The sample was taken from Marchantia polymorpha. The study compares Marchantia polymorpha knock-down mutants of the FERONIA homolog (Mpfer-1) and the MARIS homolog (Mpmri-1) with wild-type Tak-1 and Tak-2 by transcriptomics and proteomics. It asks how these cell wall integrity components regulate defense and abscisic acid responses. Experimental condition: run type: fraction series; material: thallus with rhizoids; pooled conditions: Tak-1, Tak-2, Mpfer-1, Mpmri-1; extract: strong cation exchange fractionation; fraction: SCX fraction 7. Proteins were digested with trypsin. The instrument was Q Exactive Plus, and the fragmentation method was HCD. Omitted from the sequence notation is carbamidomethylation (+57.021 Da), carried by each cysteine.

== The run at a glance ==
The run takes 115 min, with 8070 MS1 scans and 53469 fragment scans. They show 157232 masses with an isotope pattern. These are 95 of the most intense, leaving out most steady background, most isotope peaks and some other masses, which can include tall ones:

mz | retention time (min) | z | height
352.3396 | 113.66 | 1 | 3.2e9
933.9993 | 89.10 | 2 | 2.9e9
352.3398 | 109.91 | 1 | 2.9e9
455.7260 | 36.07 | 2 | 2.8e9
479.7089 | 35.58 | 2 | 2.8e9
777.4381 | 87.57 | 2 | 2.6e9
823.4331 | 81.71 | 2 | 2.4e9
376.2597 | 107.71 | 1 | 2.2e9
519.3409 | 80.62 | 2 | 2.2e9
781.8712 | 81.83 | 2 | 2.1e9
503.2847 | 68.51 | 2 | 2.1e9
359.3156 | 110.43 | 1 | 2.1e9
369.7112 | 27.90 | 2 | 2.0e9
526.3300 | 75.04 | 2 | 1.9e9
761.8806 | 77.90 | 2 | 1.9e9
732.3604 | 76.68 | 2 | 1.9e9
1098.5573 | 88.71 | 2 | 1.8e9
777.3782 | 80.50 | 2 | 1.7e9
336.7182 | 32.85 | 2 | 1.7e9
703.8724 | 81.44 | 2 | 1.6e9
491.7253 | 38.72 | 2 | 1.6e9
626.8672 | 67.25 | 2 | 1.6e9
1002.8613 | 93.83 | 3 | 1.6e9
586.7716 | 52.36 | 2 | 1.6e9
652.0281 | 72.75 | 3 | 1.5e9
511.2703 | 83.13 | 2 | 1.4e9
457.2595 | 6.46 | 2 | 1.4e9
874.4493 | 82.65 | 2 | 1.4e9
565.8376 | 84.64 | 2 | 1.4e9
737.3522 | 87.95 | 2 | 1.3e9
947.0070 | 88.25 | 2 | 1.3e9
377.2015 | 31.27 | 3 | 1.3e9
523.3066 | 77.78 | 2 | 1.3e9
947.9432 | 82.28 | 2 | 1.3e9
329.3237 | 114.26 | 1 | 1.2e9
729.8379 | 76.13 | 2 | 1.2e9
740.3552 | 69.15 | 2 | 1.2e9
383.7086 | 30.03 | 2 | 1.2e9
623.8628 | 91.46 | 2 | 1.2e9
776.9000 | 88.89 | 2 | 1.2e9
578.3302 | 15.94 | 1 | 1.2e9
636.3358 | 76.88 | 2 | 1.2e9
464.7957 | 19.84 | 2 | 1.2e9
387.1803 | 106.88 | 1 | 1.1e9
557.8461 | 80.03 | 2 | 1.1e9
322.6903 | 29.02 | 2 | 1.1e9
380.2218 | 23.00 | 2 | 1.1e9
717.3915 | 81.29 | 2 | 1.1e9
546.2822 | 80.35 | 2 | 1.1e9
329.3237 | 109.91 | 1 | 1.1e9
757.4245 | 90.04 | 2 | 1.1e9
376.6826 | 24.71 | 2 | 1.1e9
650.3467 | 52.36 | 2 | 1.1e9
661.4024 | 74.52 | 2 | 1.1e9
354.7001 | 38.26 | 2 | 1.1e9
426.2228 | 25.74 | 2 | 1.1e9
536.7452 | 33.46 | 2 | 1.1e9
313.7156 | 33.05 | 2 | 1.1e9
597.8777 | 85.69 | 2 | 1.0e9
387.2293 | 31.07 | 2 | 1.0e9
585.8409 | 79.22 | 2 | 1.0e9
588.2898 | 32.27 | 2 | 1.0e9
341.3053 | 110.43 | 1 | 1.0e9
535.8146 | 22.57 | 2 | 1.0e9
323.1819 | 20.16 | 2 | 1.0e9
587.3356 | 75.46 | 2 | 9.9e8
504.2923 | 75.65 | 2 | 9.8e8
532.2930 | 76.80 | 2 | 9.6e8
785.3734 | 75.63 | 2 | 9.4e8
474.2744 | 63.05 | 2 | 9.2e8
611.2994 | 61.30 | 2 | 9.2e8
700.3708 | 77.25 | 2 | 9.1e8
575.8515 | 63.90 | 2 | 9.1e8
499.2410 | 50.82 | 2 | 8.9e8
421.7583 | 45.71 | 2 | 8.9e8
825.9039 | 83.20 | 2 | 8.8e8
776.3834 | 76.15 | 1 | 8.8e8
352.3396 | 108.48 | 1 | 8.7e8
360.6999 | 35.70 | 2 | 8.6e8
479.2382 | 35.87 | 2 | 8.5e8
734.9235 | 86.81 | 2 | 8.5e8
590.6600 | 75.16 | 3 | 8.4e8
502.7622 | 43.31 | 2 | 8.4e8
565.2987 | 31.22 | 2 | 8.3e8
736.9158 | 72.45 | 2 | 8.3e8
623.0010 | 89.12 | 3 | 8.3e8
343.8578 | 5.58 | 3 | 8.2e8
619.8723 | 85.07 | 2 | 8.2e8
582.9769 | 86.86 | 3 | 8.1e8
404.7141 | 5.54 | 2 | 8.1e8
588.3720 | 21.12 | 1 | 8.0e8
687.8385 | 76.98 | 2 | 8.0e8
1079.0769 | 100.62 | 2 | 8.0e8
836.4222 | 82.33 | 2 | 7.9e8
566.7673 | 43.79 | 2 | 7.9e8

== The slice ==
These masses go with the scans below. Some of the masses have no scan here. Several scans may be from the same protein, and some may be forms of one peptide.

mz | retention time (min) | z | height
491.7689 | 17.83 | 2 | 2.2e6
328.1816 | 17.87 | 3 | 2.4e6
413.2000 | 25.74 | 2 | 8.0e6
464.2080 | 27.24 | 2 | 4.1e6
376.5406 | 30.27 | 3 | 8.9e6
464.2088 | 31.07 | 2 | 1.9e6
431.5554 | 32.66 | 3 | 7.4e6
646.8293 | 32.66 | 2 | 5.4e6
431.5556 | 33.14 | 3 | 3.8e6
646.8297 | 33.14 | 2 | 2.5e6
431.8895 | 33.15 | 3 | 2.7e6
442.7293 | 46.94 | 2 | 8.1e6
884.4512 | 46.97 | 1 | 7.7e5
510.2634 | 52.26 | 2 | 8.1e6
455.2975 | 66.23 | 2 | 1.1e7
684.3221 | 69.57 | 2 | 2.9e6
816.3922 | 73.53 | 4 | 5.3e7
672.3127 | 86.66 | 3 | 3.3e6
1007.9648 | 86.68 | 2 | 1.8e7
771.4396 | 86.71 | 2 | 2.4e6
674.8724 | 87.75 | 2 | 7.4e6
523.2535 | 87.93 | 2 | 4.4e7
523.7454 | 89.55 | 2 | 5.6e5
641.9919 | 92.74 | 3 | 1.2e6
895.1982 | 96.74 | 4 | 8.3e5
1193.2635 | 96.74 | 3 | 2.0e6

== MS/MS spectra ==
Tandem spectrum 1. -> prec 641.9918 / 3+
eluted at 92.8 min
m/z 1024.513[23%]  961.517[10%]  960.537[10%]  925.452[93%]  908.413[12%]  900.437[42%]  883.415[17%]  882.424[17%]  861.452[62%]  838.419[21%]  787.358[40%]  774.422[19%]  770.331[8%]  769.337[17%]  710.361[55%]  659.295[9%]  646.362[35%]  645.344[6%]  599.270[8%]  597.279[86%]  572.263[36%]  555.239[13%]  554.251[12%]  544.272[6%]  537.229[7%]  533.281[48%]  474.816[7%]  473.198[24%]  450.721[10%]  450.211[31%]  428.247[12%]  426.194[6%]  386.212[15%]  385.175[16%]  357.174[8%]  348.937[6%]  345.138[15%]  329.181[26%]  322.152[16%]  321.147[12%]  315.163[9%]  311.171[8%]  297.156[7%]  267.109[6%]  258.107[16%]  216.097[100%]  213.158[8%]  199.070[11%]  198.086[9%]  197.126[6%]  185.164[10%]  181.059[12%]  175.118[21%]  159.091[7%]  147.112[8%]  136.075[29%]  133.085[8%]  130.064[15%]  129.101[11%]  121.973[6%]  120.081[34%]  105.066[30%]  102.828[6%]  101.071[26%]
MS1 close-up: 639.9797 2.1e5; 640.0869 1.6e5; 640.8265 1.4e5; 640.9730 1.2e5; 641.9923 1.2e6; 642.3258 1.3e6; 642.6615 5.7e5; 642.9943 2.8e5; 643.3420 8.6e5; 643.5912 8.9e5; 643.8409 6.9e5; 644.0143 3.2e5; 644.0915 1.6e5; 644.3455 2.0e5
Leading candidate: SQEQVSQLVSQLFQM(ox)R, probability 99%
Source protein: signal-recognition-particle GTPase (AXG93_620s1190, A0A176VSE4)
Interpreted peaks: 101.071: immonium Q, 120.081: immonium F, 175.118: y1, 185.164: internal LV-28, 198.086: b2-18, 199.070: b2-17, 213.158: internal LV, 216.097: b2, 258.107: internal QE, 297.156: internal QVS-18, 311.171: internal SQL-18, 315.163: internal QVS, 322.152: y2, 329.181: internal SQL, 345.138: b3, 357.174: internal EQV, 386.212: y3-64, 428.247: internal VSQL, 450.211: y3, 473.198: b4, 533.281: y4-64, 544.272: a5, 554.251: b5-18, 555.239: b5-17, 572.263: b5, 597.279: y4, 646.362: y5-64, 659.295: b6, 710.361: y5, 769.337: b7-18, 770.331: b7-17, 774.422: y6-64, 787.358: b7, 838.419: y6, 861.452: y7-64, 882.424: b8-18, 883.415: b8-17, 900.437: b8, 925.452: y7, 1024.513: y8

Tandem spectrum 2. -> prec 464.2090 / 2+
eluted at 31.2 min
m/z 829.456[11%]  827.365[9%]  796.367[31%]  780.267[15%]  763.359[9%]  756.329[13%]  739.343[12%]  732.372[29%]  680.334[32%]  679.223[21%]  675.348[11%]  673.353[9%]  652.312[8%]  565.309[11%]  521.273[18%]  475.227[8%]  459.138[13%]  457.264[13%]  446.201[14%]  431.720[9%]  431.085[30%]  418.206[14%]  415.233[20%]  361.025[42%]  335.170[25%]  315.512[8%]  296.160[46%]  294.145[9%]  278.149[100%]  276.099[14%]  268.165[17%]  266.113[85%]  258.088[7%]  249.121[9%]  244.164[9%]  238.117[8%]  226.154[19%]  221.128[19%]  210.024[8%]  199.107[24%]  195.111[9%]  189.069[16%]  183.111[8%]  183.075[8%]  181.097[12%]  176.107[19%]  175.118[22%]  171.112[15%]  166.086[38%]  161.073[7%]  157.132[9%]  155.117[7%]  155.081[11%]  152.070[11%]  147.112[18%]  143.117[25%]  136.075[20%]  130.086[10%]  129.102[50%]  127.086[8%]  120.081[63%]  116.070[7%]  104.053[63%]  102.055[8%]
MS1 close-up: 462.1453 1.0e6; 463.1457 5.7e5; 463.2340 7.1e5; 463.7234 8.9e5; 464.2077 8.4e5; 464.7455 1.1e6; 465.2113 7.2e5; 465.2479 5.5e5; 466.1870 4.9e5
Leading candidate: MGSMGGLM(ox)K, probability 98%
Source protein: signal-recognition-particle GTPase (AXG93_620s1190, A0A176VSE4)
Interpreted peaks: 104.053: immonium M, 129.102: y1-18, 130.086: y1-17, 147.112: y1, 161.073: a2, 189.069: b2, 258.088: b3-18, 276.099: b3, 294.145: y2, 521.273: y5, 652.312: y6, 675.348: y7-64, 732.372: y8-64, 739.343: y7, 796.367: y8

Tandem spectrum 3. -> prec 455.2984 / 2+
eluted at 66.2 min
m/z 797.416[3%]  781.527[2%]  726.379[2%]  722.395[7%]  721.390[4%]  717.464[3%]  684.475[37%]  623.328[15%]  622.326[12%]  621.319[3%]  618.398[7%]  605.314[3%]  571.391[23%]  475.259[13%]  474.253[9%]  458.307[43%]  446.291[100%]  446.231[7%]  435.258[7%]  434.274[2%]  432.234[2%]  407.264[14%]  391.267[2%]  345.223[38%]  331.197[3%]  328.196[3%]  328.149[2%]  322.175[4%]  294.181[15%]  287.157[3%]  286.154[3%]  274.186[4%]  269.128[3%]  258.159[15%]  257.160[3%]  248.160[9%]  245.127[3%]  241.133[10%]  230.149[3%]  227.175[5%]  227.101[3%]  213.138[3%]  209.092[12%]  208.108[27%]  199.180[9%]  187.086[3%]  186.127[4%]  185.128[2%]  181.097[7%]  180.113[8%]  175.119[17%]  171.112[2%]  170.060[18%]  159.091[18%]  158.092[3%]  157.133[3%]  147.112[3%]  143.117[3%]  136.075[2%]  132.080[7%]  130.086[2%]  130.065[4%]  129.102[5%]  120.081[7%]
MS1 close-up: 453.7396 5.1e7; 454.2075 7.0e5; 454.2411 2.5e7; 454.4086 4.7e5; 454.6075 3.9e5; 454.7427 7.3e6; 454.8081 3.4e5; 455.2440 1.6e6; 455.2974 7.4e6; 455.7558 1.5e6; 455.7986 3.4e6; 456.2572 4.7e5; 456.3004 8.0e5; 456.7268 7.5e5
Leading candidate: QPLLIAVR, probability 99%
Source protein: Caprin-1 dimerization domain-containing protein (MARPO_0083s0034, A0A2R6WJM5)
Interpreted peaks: 143.117: internal AV-28, 157.133: internal IA-28, 158.092: y1-17, 171.112: internal AV, 175.119: y1, 185.128: internal IA, 199.180: internal LL-28, 208.108: b2-18, 209.092: b2-17, 227.175: internal LL, 257.160: y2-17, 274.186: y2, 322.175: b3-17, 328.196: y3-17, 345.223: y3, 391.267: y7^2, 434.274: b4-18, 435.258: b4-17, 446.291: precursor-18^2, 458.307: y4, 571.391: y5, 618.398: b6-18, 684.475: y6, 717.464: b7-18, 781.527: y7

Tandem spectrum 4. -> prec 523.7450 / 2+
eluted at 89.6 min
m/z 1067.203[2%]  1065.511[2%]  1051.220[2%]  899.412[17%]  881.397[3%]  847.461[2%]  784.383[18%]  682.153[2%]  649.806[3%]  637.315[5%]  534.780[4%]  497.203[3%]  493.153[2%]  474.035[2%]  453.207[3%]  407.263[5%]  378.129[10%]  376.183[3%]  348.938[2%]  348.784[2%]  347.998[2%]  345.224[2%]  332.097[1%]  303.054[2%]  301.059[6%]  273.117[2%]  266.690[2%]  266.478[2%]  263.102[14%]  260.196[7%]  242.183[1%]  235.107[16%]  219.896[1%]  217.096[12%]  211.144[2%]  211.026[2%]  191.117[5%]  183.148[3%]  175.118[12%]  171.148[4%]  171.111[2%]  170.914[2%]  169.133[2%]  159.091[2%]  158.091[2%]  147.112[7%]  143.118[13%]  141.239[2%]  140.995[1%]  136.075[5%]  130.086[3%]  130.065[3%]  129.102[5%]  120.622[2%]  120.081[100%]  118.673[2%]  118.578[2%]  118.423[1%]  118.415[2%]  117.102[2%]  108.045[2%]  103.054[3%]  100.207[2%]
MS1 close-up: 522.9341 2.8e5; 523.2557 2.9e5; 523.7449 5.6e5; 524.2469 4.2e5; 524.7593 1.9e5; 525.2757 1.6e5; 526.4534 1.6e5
Leading candidate: FDFN(deam)DFLK, probability 95%
Source protein: signal-recognition-particle GTPase (AXG93_620s1190, A0A176VSE4)
Interpreted peaks: 120.081: immonium F, 129.102: y1-18, 130.086: y1-17, 147.112: y1, 235.107: a2, 242.183: y2-18, 260.196: y2, 263.102: b2, 376.183: internal DFL, 378.129: internal DFN(deam), 407.263: y3, 493.153: internal DFN(deam)D, 637.315: y5, 784.383: y6, 881.397: y7-18, 899.412: y7

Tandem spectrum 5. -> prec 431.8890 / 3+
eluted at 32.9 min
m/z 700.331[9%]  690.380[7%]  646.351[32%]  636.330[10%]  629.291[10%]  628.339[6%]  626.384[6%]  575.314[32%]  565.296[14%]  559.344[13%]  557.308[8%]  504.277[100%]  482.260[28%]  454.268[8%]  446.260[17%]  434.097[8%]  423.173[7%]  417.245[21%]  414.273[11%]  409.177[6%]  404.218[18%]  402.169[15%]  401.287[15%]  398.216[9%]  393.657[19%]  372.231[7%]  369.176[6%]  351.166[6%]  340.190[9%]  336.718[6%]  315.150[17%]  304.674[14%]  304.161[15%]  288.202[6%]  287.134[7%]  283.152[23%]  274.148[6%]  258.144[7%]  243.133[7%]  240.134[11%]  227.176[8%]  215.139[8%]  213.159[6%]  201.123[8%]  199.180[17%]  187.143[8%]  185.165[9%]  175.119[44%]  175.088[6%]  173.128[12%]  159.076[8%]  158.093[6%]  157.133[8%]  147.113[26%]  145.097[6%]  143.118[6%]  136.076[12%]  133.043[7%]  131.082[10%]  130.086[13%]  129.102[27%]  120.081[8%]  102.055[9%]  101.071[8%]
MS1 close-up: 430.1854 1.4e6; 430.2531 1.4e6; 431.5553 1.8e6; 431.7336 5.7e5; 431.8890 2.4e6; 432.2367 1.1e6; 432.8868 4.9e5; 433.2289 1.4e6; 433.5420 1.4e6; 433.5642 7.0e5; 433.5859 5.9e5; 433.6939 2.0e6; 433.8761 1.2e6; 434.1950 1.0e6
Leading candidate: EKELM(ox)AASLER at M+1, probability 99%
Source protein: Caprin-1 dimerization domain-containing protein (MARPO_0083s0034, A0A2R6WJM5)
Interpreted peaks: 102.055: a1, 131.082: internal AS-28, 158.093: y1-17, 159.076: internal AS, 173.128: internal SL-28, 175.119: y1, 201.123: internal SL, 215.139: internal EL-28, 240.134: b2-18, 243.133: internal EL, 258.144: b2, 287.134: y2-17, 304.161: y2, 315.150: b5-18^2, 351.166: b6-17^2, 369.176: b3-18, 417.245: y3, 482.260: b4-18, 504.277: y4, 557.308: y5-18, 575.314: y5, 628.339: y6-18, 629.291: b5-18, 646.351: y6, 700.331: b6-18

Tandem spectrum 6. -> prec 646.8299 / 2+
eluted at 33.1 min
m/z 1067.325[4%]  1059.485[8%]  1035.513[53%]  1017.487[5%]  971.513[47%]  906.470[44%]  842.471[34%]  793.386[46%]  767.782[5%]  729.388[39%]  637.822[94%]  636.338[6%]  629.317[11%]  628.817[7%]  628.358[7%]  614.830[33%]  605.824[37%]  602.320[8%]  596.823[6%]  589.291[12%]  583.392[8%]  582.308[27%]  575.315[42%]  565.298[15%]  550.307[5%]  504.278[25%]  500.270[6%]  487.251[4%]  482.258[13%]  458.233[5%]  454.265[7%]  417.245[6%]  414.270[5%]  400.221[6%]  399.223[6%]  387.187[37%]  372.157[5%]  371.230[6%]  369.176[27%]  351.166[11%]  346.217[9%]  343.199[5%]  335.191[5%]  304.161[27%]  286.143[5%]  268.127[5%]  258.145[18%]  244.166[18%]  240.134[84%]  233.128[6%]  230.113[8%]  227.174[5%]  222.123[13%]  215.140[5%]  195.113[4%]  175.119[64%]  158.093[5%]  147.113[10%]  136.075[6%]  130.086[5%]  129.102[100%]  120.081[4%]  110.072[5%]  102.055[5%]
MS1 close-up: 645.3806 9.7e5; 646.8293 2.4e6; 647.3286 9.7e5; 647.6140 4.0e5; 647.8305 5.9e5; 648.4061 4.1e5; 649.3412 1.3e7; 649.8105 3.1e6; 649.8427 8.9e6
Leading candidate: EKELM(ox)AASLER, probability 99%
Source protein: Caprin-1 dimerization domain-containing protein (MARPO_0083s0034, A0A2R6WJM5)
Interpreted peaks: 102.055: a1, 158.093: y1-17, 175.119: y1, 230.113: internal AAS, 240.134: b2-18, 258.145: b2, 304.161: y2, 343.199: internal AASL, 351.166: b6-17^2, 369.176: b3-18, 371.230: internal KEL, 387.187: b3, 400.221: y3-17, 417.245: y3, 482.258: b4-18, 487.251: y4-17, 500.270: b4, 504.278: y4, 550.307: y10-64^2, 575.315: y5, 582.308: y10^2, 614.830: precursor-64^2, 637.822: precursor-18^2, 729.388: y7-64, 793.386: y7, 842.471: y8-64, 906.470: y8, 971.513: y9-64, 1035.513: y9

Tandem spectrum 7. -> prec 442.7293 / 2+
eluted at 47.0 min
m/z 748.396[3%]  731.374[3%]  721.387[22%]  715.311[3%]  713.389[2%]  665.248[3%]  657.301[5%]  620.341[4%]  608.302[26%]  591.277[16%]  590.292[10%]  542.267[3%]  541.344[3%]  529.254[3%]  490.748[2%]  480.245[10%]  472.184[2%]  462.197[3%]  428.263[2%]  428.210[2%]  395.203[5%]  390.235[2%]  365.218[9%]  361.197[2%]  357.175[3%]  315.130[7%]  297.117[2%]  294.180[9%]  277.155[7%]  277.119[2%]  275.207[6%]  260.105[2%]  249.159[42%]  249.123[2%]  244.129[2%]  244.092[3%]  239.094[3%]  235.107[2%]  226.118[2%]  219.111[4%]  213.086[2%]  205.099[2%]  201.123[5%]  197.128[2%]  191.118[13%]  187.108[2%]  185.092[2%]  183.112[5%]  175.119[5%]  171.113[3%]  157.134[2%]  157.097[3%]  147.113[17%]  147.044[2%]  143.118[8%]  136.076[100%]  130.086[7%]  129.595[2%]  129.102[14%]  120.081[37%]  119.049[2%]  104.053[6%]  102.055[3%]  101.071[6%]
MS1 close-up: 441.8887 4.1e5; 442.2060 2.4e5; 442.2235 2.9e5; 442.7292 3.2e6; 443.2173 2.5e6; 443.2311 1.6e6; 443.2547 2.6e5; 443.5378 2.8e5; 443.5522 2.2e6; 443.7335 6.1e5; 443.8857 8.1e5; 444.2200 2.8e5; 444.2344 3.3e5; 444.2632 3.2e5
Leading candidate: YLQDAFK, probability 99%
Source protein: Tryptophan--tRNA ligase, cytoplasmic (AXG93_333s1200, A0A176VRN9)
Interpreted peaks: 101.071: immonium Q, 120.081: immonium F, 129.102: y1-18, 130.086: y1-17, 136.076: immonium Y, 147.113: y1, 191.118: internal AF-28, 219.111: internal AF, 244.092: internal QD, 249.159: a2, 277.155: b2, 294.180: y2, 315.130: internal QDA, 357.175: internal LQD, 361.197: y6^2, 365.218: y3, 428.210: internal LQDA, 462.197: internal QDAF, 480.245: y4, 590.292: y5-18, 591.277: b5, 608.302: y5, 721.387: y6

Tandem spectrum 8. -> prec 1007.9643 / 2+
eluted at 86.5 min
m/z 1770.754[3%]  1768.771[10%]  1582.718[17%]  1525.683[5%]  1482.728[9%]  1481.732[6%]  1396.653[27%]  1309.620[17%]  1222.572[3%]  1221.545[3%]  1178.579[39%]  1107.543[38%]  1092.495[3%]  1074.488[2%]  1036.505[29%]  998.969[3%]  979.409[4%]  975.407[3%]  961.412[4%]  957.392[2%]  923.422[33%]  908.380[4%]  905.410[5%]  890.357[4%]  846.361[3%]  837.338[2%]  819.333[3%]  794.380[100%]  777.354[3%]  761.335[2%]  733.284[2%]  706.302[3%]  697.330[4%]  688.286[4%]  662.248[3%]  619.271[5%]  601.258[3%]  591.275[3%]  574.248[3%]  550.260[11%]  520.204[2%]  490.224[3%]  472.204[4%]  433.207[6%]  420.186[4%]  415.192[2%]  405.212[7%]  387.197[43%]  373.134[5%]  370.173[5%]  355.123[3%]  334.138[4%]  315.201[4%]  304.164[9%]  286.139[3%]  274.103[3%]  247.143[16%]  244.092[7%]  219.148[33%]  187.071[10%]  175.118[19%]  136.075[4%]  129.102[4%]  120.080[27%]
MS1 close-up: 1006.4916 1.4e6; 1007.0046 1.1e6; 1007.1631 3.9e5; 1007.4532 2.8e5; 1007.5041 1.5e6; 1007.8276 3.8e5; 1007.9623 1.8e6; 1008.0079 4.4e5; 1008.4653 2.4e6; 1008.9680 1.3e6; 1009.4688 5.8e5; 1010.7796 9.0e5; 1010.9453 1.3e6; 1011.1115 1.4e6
Leading candidate: FVGEGESMAALEPFYPDR, probability 99%
Source protein: signal-recognition-particle GTPase (AXG93_620s1190, A0A176VSE4)
Interpreted peaks: 120.080: immonium F, 136.075: immonium Y, 175.118: y1, 187.071: internal GE, 219.148: a2, 244.092: internal GEG, 247.143: b2, 274.103: internal GES, 286.139: internal VGE, 304.164: b3, 370.173: y3-17, 373.134: internal GEGE, 387.197: y3, 405.212: a4, 415.192: b4-18, 433.207: b4, 490.224: b5, 550.260: y4, 591.275: a6, 601.258: b6-18, 619.271: b6, 688.286: b7-18, 697.330: y5, 706.302: b7, 777.354: y6-17, 794.380: y6, 819.333: b8-18, 837.338: b8, 905.410: y7-18, 908.380: b9, 923.422: y7, 961.412: b10-18, 979.409: b10, 1036.505: y8, 1074.488: b11-18, 1092.495: b11, 1107.543: y9, 1178.579: y10, 1221.545: b12, 1309.620: y11, 1396.653: y12, 1525.683: y13, 1582.718: y14, 1768.771: y16

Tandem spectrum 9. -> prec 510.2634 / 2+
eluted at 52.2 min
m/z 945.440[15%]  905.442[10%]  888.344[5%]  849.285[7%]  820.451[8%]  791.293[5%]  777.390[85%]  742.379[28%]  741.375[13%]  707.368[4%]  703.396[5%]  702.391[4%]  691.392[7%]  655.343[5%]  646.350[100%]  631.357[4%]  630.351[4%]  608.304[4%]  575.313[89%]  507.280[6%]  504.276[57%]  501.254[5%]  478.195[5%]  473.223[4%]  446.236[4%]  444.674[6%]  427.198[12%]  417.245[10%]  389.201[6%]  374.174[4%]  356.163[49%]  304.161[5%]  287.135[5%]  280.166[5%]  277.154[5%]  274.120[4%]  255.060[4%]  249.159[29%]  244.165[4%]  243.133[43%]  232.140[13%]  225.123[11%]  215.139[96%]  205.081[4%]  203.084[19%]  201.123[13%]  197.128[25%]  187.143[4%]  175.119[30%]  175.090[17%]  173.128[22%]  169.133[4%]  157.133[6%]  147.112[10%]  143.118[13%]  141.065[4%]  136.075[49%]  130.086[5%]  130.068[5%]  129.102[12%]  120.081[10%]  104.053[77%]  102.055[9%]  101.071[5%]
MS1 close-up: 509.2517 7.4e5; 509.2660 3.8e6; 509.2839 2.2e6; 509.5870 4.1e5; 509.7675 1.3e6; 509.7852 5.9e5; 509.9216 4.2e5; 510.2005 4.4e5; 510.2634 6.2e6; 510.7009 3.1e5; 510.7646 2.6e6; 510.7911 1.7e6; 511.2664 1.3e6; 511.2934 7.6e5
Against scan 6, this peptide measures about 273.13 Da lighter. The peaks in common include that scan's y1, y2, y3, y4 and y5.
Leading candidate: ELMAASLER, probability 99%
Source protein: Caprin-1 dimerization domain-containing protein (MARPO_0083s0034, A0A2R6WJM5)
Interpreted peaks: 102.055: a1, 104.053: immonium M, 173.128: internal SL-28, 175.090: internal MA-28, 175.119: y1, 201.123: internal SL, 203.084: internal MA, 215.139: a2, 225.123: b2-18, 243.133: b2, 274.120: internal MAA, 287.135: y2-17, 304.161: y2, 356.163: b3-18, 374.174: b3, 389.201: y7^2, 417.245: y3, 427.198: b4-18, 501.254: precursor-18^2, 504.276: y4, 575.313: y5, 646.350: y6, 777.390: y7

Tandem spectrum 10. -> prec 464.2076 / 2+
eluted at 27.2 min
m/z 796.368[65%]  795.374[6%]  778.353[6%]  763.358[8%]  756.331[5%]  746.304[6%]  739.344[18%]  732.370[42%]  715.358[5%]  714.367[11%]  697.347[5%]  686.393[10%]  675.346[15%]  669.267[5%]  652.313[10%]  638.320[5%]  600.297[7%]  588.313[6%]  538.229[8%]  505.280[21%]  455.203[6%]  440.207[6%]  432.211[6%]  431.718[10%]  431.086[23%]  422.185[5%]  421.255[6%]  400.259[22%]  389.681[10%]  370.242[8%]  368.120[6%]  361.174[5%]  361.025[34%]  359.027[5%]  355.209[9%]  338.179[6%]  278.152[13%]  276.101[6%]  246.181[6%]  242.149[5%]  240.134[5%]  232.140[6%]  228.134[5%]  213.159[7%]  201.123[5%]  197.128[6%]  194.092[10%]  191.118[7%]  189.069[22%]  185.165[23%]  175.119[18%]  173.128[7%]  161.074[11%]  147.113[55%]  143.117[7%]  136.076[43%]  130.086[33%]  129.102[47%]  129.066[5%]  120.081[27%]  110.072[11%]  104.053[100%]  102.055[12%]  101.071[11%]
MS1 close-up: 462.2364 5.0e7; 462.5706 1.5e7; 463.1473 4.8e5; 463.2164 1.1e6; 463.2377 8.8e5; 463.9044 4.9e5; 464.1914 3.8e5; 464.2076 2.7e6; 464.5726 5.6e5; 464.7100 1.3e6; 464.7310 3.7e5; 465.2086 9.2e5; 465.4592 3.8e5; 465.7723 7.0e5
Same precursor as scan 2, but 4 min earlier. A modification may sit on another residue here, which would move the fragments between the two sites. Shared peaks include scan 2's b2, b3, y1, y6, y7 and y8.
Leading candidate: MGSM(ox)GGLMK, probability 99%
Source protein: signal-recognition-particle GTPase (AXG93_620s1190, A0A176VSE4)
Interpreted peaks: 104.053: immonium M, 129.102: y1-18, 130.086: y1-17, 147.113: y1, 161.074: a2, 189.069: b2, 228.134: internal GGL, 276.101: b3, 278.152: y2, 361.174: y7-18^2, 389.681: y8-18^2, 432.211: precursor-64^2, 455.203: precursor-18^2, 505.280: y5, 588.313: y6-64, 652.313: y6, 675.346: y7-64, 732.370: y8-64, 739.344: y7, 778.353: y8-18, 796.368: y8

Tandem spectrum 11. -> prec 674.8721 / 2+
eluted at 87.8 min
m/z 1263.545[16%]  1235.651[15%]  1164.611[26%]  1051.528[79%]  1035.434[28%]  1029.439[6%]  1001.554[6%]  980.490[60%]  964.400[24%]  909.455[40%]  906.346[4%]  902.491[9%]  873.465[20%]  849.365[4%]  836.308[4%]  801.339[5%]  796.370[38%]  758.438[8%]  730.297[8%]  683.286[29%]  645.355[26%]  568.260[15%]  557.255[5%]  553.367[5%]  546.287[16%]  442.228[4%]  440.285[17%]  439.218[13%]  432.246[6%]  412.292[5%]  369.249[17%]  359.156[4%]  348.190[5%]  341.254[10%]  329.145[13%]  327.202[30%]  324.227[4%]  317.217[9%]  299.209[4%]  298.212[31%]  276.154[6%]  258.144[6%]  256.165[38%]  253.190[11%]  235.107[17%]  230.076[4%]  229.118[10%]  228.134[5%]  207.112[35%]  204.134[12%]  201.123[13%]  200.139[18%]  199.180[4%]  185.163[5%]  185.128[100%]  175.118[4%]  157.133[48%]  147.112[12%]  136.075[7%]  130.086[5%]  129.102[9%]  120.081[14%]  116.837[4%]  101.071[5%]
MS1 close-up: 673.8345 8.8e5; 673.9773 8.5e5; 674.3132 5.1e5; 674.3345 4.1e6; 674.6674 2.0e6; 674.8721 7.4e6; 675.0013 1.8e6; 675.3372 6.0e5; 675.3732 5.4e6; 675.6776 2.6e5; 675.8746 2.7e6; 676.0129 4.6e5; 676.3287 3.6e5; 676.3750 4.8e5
Leading candidate: IAIAALIDEYEK, probability 99%
Source protein: Caprin-1 dimerization domain-containing protein (MARPO_0083s0034, A0A2R6WJM5)
Interpreted peaks: 129.102: y1-18, 130.086: y1-17, 136.075: immonium Y, 147.112: y1, 157.133: a2, 185.128: b2, 201.123: internal ID-28, 229.118: internal ID, 256.165: internal AIA, 258.144: y2-18, 276.154: y2, 298.212: b3, 327.202: internal AIAA, 341.254: a4, 369.249: b4, 412.292: a5, 439.218: y3, 440.285: b5, 553.367: b6, 568.260: y4, 683.286: y5, 796.370: y6, 909.455: y7, 980.490: y8, 1051.528: y9, 1164.611: y10, 1235.651: y11

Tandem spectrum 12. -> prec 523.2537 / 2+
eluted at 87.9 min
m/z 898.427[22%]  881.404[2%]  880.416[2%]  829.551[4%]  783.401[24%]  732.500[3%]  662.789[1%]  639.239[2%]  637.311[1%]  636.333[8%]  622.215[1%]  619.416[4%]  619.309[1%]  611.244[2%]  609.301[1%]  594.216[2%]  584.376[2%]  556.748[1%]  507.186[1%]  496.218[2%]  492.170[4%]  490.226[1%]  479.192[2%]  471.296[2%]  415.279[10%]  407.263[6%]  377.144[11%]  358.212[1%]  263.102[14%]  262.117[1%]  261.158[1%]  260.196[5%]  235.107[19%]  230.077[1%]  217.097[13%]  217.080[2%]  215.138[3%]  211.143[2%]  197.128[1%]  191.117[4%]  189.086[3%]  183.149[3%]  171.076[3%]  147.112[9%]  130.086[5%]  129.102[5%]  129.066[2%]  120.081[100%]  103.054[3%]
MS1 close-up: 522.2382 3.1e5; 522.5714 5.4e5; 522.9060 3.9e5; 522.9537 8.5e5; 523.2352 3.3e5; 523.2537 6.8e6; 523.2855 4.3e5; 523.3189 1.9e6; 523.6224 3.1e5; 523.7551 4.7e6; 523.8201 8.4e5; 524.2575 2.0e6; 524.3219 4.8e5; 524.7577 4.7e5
Relative to scan 4, the neutral mass is about 0.98 Da lighter. Recurring here: that scan's b2, y1, y2 and y3. Shifted by that mass: scan 4's y5 to 636.333, y6 to 783.401, y7 to 898.427.
Leading candidate: FDFNDFLK, probability 99%
Source protein: signal-recognition-particle GTPase (AXG93_620s1190, A0A176VSE4)
Interpreted peaks: 120.081: immonium F, 129.102: y1-18, 130.086: y1-17, 147.112: y1, 230.077: internal ND, 235.107: a2, 260.196: y2, 261.158: internal FL, 262.117: internal FN, 263.102: b2, 377.144: internal DFN, 407.263: y3, 490.226: internal NDFL, 492.170: internal DFND, 507.186: b4-17, 611.244: a5, 619.309: y5-17, 622.215: b5-17, 636.333: y5, 639.239: b5, 783.401: y6, 880.416: y7-18, 881.404: y7-17, 898.427: y7

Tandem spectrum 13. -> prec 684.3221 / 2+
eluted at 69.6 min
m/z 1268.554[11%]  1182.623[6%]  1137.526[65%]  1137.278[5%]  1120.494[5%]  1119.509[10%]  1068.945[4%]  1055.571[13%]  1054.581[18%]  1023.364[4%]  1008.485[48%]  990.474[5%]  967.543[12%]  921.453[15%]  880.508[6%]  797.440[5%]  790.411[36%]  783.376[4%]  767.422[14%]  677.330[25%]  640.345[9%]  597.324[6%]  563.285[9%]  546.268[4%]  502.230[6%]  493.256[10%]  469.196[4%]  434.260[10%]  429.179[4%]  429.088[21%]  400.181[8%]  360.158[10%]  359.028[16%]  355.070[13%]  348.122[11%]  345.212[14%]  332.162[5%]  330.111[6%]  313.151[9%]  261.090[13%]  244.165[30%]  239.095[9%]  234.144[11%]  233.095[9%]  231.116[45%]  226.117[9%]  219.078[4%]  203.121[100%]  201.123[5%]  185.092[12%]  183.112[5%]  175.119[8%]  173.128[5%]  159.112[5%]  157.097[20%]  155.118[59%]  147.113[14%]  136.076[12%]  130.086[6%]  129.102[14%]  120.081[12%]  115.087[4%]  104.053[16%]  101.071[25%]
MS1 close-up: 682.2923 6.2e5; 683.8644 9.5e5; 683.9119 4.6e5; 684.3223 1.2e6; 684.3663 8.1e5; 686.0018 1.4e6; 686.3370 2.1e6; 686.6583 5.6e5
Leading candidate: VMESMINSMTPK, probability 99%
Source protein: signal-recognition-particle GTPase (AXG93_620s1190, A0A176VSE4)
Interpreted peaks: 104.053: immonium M, 129.102: y1-18, 130.086: y1-17, 147.113: y1, 203.121: a2, 219.078: internal SM, 231.116: b2, 233.095: internal MT, 244.165: y2, 261.090: internal ME, 330.111: internal MES-18, 332.162: a3, 345.212: y3, 348.122: internal MES, 360.158: b3, 429.179: b4-18, 563.285: y5, 677.330: y6, 790.411: y7, 921.453: y8, 990.474: y9-18, 1008.485: y9, 1119.509: y10-18, 1120.494: y10-17, 1137.526: y10

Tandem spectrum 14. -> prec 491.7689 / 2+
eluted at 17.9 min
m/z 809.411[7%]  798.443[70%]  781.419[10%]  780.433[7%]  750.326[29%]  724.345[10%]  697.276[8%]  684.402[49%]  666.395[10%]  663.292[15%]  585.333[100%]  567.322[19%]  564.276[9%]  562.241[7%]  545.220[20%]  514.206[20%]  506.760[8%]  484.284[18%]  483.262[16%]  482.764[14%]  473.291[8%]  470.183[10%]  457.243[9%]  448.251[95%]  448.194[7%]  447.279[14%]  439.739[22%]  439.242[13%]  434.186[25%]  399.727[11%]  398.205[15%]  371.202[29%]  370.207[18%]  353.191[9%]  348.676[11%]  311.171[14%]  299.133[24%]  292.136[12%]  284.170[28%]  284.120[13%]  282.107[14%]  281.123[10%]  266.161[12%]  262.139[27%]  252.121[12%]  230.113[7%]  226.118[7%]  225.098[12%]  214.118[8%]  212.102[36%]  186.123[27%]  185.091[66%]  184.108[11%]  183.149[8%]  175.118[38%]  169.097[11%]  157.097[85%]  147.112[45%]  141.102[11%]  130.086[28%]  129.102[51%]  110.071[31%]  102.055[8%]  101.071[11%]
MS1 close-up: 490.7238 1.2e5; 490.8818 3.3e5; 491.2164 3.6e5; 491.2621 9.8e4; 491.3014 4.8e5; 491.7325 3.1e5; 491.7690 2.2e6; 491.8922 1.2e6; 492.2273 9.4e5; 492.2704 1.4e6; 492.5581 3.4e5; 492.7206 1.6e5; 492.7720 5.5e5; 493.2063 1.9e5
Leading candidate: SPNVTLSHK, probability 99%
Source protein: Caprin-1 dimerization domain-containing protein (MARPO_0083s0034, A0A2R6WJM5)
Interpreted peaks: 110.071: immonium H, 129.102: y1-18, 130.086: y1-17, 147.112: y1, 157.097: a2, 184.108: internal PN-28, 185.091: b2, 186.123: internal NV-28, 212.102: internal PN, 214.118: internal NV, 225.098: internal SH, 266.161: y2-18, 281.123: b3-18, 282.107: b3-17, 284.170: y2, 299.133: b3, 311.171: internal PNV, 353.191: y3-18, 370.207: a4, 371.202: y3, 398.205: b4, 399.727: y7^2, 439.242: y8-18^2, 439.739: y8-17^2, 448.251: y8^2, 482.764: precursor-18^2, 483.262: precursor-18^2 isotope, 484.284: y4, 567.322: y5-18, 585.333: y5, 666.395: y6-18, 684.402: y6, 780.433: y7-18, 781.419: y7-17, 798.443: y7
Probably co-isolated: M(ox)QHTPLSTQGDDK, charge 3, m/z 491.89; its peaks: 262.139: y2, 434.186: y4, 514.206: b4, 562.241: y5, 663.292: y6, 724.345: b6, 750.326: y7

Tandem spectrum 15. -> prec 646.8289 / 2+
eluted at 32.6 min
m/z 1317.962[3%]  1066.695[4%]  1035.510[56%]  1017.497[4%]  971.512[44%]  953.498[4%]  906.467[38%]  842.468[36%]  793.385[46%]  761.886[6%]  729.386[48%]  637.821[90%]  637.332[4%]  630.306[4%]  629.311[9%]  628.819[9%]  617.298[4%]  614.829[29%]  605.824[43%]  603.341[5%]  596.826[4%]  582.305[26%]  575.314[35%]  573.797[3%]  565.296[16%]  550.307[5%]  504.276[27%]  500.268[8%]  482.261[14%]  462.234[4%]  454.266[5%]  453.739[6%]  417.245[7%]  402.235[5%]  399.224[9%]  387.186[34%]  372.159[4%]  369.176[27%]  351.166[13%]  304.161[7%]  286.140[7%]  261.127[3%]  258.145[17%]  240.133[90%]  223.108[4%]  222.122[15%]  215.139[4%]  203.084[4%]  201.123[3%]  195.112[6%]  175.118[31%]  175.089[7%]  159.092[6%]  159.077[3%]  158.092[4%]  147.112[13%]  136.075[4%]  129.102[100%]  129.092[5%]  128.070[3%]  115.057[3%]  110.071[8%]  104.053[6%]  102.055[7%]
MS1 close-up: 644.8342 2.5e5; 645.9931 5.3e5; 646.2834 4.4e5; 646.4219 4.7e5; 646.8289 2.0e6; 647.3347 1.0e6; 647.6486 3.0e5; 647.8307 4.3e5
The same precursor as scan 6. Shared peaks include that scan's y2, y3, y4, y5, y7, y8, y9 and y10^2.
Leading candidate: EKELM(ox)AASLER, probability 99%
Source protein: Caprin-1 dimerization domain-containing protein (MARPO_0083s0034, A0A2R6WJM5)
Interpreted peaks: 102.055: a1, 104.053: immonium M, 158.092: y1-17, 159.077: internal AS, 175.118: y1, 201.123: internal SL, 240.133: b2-18, 258.145: b2, 261.127: internal LM(ox), 304.161: y2, 351.166: b6-17^2, 369.176: b3-18, 387.186: b3, 417.245: y3, 453.739: y8^2, 482.261: b4-18, 500.268: b4, 504.276: y4, 550.307: y10-64^2, 573.797: y10-17^2, 575.314: y5, 582.305: y10^2, 614.829: precursor-64^2, 637.821: precursor-18^2, 729.386: y7-64, 793.385: y7, 842.468: y8-64, 906.467: y8, 971.512: y9-64, 1017.497: y9-18, 1035.510: y9

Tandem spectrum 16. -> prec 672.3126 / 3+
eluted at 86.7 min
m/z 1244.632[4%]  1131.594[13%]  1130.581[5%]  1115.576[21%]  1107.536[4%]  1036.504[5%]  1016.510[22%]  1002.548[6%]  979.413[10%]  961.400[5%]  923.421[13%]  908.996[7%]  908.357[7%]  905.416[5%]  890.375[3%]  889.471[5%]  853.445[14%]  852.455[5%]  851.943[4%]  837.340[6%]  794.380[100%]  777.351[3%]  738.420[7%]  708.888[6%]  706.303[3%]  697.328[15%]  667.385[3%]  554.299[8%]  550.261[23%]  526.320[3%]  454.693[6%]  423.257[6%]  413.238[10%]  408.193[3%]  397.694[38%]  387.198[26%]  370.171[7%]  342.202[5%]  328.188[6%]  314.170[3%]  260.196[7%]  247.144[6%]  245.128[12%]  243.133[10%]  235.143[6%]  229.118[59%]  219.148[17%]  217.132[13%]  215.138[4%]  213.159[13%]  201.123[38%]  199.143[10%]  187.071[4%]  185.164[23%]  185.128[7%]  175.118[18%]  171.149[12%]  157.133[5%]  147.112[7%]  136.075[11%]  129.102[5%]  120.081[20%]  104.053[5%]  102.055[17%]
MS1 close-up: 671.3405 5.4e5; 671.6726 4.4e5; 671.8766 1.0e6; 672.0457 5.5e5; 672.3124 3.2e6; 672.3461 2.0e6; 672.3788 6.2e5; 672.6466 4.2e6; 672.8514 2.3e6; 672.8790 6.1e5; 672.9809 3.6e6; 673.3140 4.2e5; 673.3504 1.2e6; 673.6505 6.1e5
The same neutral mass as scan 8, at another charge and at about the same time. Recurring here: that scan's y1, y3, y4, y5, y6, y7, y8 and y9.
Leading candidate: FVGEGESMAALEPFYPDR, probability 99%
Source protein: signal-recognition-particle GTPase (AXG93_620s1190, A0A176VSE4)
Interpreted peaks: 102.055: immonium E, 104.053: immonium M, 120.081: immonium F, 136.075: immonium Y, 157.133: internal AL-28, 175.118: y1, 185.128: internal AL, 187.071: internal GE, 215.138: internal LE-28, 217.132: internal PF-28, 219.148: a2, 243.133: internal LE, 245.128: internal PF, 247.144: b2, 314.170: internal ALE, 370.171: y3-17, 387.198: y3, 397.694: y6^2, 408.193: internal PFY, 550.261: y4, 697.328: y5, 706.303: b7, 777.351: y6-17, 794.380: y6, 837.340: b8, 890.375: b9-18, 905.416: y7-18, 923.421: y7, 961.400: b10-18, 979.413: b10, 1036.504: y8, 1107.536: y9

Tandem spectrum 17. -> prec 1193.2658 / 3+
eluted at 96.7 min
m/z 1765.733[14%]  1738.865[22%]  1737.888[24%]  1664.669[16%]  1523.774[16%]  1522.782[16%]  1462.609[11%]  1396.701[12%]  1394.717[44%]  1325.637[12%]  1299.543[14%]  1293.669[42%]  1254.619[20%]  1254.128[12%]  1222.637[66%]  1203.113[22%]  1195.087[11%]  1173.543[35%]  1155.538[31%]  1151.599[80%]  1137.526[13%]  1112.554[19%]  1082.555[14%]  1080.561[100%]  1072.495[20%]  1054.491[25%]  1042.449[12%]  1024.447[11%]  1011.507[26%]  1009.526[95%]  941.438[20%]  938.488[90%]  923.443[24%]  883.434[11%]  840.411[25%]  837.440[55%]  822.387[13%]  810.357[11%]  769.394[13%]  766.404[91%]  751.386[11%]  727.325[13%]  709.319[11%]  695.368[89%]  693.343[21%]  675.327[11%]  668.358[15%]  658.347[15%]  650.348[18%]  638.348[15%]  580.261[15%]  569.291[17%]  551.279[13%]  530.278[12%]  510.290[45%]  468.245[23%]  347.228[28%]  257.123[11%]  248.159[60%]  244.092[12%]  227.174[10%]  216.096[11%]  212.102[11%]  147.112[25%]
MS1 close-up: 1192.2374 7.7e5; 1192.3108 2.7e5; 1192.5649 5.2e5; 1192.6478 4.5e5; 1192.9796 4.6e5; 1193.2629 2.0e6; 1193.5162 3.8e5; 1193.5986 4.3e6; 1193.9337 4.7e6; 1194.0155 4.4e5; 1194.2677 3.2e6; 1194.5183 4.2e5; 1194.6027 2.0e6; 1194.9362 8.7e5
Leading candidate: ILSSEYFTMTPELQTVSQQTAAAAATAAGQYVTK, probability 99%
Source protein: Caprin-1 dimerization domain-containing protein (MARPO_0083s0034, A0A2R6WJM5)
Interpreted peaks: 147.112: y1, 216.096: internal SQ, 227.174: b2, 248.159: y2, 257.123: internal QQ, 347.228: y3, 468.245: internal PELQ, 510.290: y4, 530.278: b5, 569.291: internal PELQT, 638.348: y5, 668.358: internal PELQTV, 675.327: b6-18, 693.343: b6, 695.368: y6, 766.404: y7, 837.440: y8, 840.411: b7, 923.443: b8-18, 938.488: y9, 1009.526: y10, 1054.491: b9-18, 1072.495: b9, 1080.561: y11, 1151.599: y12, 1155.538: b10-18, 1173.543: b10, 1203.113: y24^2, 1222.637: y13, 1293.669: y14, 1394.717: y15, 1522.782: y16, 1523.774: y16 isotope

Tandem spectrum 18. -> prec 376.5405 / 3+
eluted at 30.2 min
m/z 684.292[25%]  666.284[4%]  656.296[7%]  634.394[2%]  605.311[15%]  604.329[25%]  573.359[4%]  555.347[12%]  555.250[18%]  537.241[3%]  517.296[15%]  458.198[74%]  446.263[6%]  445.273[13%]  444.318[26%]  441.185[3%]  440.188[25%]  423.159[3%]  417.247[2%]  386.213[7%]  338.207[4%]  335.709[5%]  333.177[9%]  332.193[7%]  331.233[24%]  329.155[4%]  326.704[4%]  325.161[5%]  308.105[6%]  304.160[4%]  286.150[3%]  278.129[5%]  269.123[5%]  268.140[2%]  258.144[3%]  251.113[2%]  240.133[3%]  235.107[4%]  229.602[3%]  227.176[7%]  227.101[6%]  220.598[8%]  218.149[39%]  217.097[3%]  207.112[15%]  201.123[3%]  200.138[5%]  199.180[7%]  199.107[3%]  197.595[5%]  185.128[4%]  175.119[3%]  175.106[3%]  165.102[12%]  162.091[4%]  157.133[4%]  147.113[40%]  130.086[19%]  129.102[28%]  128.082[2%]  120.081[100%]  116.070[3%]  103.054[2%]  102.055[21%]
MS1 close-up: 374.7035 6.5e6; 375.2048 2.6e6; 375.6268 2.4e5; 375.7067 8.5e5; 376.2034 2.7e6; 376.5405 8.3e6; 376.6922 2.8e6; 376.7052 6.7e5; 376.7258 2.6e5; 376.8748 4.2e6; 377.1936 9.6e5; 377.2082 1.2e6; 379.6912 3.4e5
Leading candidate: ERGDPELLAK, probability 99%
Source protein: signal-recognition-particle GTPase (AXG93_620s1190, A0A176VSE4)
Interpreted peaks: 102.055: a1, 129.102: y1-18, 130.086: y1-17, 147.113: y1, 157.133: internal LA-28, 185.128: internal LA, 199.107: internal PE-28, 199.180: internal LL-28, 200.138: y2-18, 201.123: y2-17, 218.149: y2, 220.598: b4-18^2, 227.101: internal PE, 227.176: internal LL, 229.602: b4^2, 268.140: b2-18, 269.123: b2-17, 278.129: b5^2, 286.150: b2, 325.161: b3-18, 326.704: y6-18^2, 329.155: internal RGD, 331.233: y3, 335.709: y6^2, 440.188: b4-18, 444.318: y4, 458.198: b4, 537.241: b5-18, 555.250: b5, 555.347: y5-18, 573.359: y5, 656.296: a6, 666.284: b6-18, 684.292: b6

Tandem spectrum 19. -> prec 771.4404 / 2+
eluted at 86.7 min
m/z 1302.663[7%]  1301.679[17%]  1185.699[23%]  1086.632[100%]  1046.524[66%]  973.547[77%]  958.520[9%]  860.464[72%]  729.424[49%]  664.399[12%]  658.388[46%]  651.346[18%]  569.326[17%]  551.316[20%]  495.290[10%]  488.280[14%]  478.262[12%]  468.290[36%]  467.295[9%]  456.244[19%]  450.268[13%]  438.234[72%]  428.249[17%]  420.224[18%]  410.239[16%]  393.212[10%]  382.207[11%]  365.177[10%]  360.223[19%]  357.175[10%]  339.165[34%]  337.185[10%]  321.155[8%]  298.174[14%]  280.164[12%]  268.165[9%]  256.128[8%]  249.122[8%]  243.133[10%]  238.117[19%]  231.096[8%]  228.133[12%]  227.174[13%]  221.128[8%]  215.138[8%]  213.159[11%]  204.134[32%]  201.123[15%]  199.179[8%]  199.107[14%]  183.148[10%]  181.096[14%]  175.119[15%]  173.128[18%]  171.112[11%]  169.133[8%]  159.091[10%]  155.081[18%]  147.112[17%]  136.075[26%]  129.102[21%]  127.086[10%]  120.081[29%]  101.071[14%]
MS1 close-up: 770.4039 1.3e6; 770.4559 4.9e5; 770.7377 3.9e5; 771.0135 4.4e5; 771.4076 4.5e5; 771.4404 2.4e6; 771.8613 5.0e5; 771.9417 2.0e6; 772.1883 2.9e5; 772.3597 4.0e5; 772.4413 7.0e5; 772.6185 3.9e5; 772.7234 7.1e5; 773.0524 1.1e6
Leading candidate: TGPTVILMAGLQGVGK, probability 98%
Source protein: signal-recognition-particle GTPase (AXG93_620s1190, A0A176VSE4)
Interpreted peaks: 101.071: immonium Q, 127.086: internal GP-28, 129.102: y1-18, 147.112: y1, 155.081: internal GP, 171.112: internal GL, 173.128: internal TV-28, 181.096: internal PT-18, 199.107: internal PT, 199.179: internal IL-28, 201.123: internal TV, 204.134: y2, 213.159: internal VI, 227.174: internal IL, 228.133: a3, 238.117: b3-18, 256.128: b3, 280.164: internal PTV-18, 298.174: internal PTV, 339.165: b4-18, 357.175: b4, 360.223: y4, 428.249: a5, 438.234: b5-18, 456.244: b5, 488.280: y5, 551.316: b6-18, 569.326: b6, 658.388: y7, 664.399: b7-18, 729.424: y8, 860.464: y9, 973.547: y10, 1086.632: y11, 1185.699: y12

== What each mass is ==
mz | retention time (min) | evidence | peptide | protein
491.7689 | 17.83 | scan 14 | SPNVTLSHK | Caprin-1 dimerization domain-containing protein (A0A2R6WJM5)
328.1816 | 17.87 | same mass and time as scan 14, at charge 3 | SPNVTLSHK | Caprin-1 dimerization domain-containing protein (A0A2R6WJM5)
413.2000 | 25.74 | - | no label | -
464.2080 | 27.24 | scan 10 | MGSM(ox)GGLMK | signal-recognition-particle GTPase (A0A176VSE4)
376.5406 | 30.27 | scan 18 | ERGDPELLAK | signal-recognition-particle GTPase (A0A176VSE4)
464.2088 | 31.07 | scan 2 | MGSMGGLM(ox)K | signal-recognition-particle GTPase (A0A176VSE4)
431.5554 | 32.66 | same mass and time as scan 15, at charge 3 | EKELM(ox)AASLER | Caprin-1 dimerization domain-containing protein (A0A2R6WJM5)
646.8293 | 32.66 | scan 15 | EKELM(ox)AASLER | Caprin-1 dimerization domain-containing protein (A0A2R6WJM5)
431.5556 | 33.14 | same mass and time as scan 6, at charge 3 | EKELM(ox)AASLER | Caprin-1 dimerization domain-containing protein (A0A2R6WJM5)
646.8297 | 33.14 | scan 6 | EKELM(ox)AASLER | Caprin-1 dimerization domain-containing protein (A0A2R6WJM5)
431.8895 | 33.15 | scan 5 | EKELM(ox)AASLER at M+1 | Caprin-1 dimerization domain-containing protein (A0A2R6WJM5)
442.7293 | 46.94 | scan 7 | YLQDAFK | Tryptophan--tRNA ligase, cytoplasmic (A0A176VRN9)
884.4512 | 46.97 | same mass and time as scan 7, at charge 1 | YLQDAFK | Tryptophan--tRNA ligase, cytoplasmic (A0A176VRN9)
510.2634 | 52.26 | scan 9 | ELMAASLER | Caprin-1 dimerization domain-containing protein (A0A2R6WJM5)
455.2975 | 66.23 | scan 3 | QPLLIAVR | Caprin-1 dimerization domain-containing protein (A0A2R6WJM5)
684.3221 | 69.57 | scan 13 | VMESMINSMTPK | signal-recognition-particle GTPase (A0A176VSE4)
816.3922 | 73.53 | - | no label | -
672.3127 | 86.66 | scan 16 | FVGEGESMAALEPFYPDR | signal-recognition-particle GTPase (A0A176VSE4)
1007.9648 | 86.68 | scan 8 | FVGEGESMAALEPFYPDR | signal-recognition-particle GTPase (A0A176VSE4)
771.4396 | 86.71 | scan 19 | TGPTVILMAGLQGVGK | signal-recognition-particle GTPase (A0A176VSE4)
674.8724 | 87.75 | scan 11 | IAIAALIDEYEK | Caprin-1 dimerization domain-containing protein (A0A2R6WJM5)
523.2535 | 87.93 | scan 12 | FDFNDFLK | signal-recognition-particle GTPase (A0A176VSE4)
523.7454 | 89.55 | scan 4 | FDFN(deam)DFLK | signal-recognition-particle GTPase (A0A176VSE4)
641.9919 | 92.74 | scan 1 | SQEQVSQLVSQLFQM(ox)R | signal-recognition-particle GTPase (A0A176VSE4)
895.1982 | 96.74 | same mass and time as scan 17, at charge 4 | ILSSEYFTMTPELQTVSQQTAAAAATAAGQYVTK | Caprin-1 dimerization domain-containing protein (A0A2R6WJM5)
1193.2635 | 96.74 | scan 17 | ILSSEYFTMTPELQTVSQQTAAAAATAAGQYVTK | Caprin-1 dimerization domain-containing protein (A0A2R6WJM5)

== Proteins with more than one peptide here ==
- Scans 1, 2, 4, 8, 10, 12, 13, 16, 18 and 19: 7 peptides of signal-recognition-particle GTPase (AXG93_620s1190, A0A176VSE4). These scans cover residues 314-329, 487-504, 543-550, 558-566, 588-609 and 624-639 of its 698 residues.
- Scans 3, 5, 6, 9, 11, 14, 15 and 17: 6 peptides of Caprin-1 dimerization domain-containing protein (MARPO_0083s0034, A0A2R6WJM5). These scans cover residues 67-78, 81-88, 95-105, 267-275 and 313-346 of its 582 residues.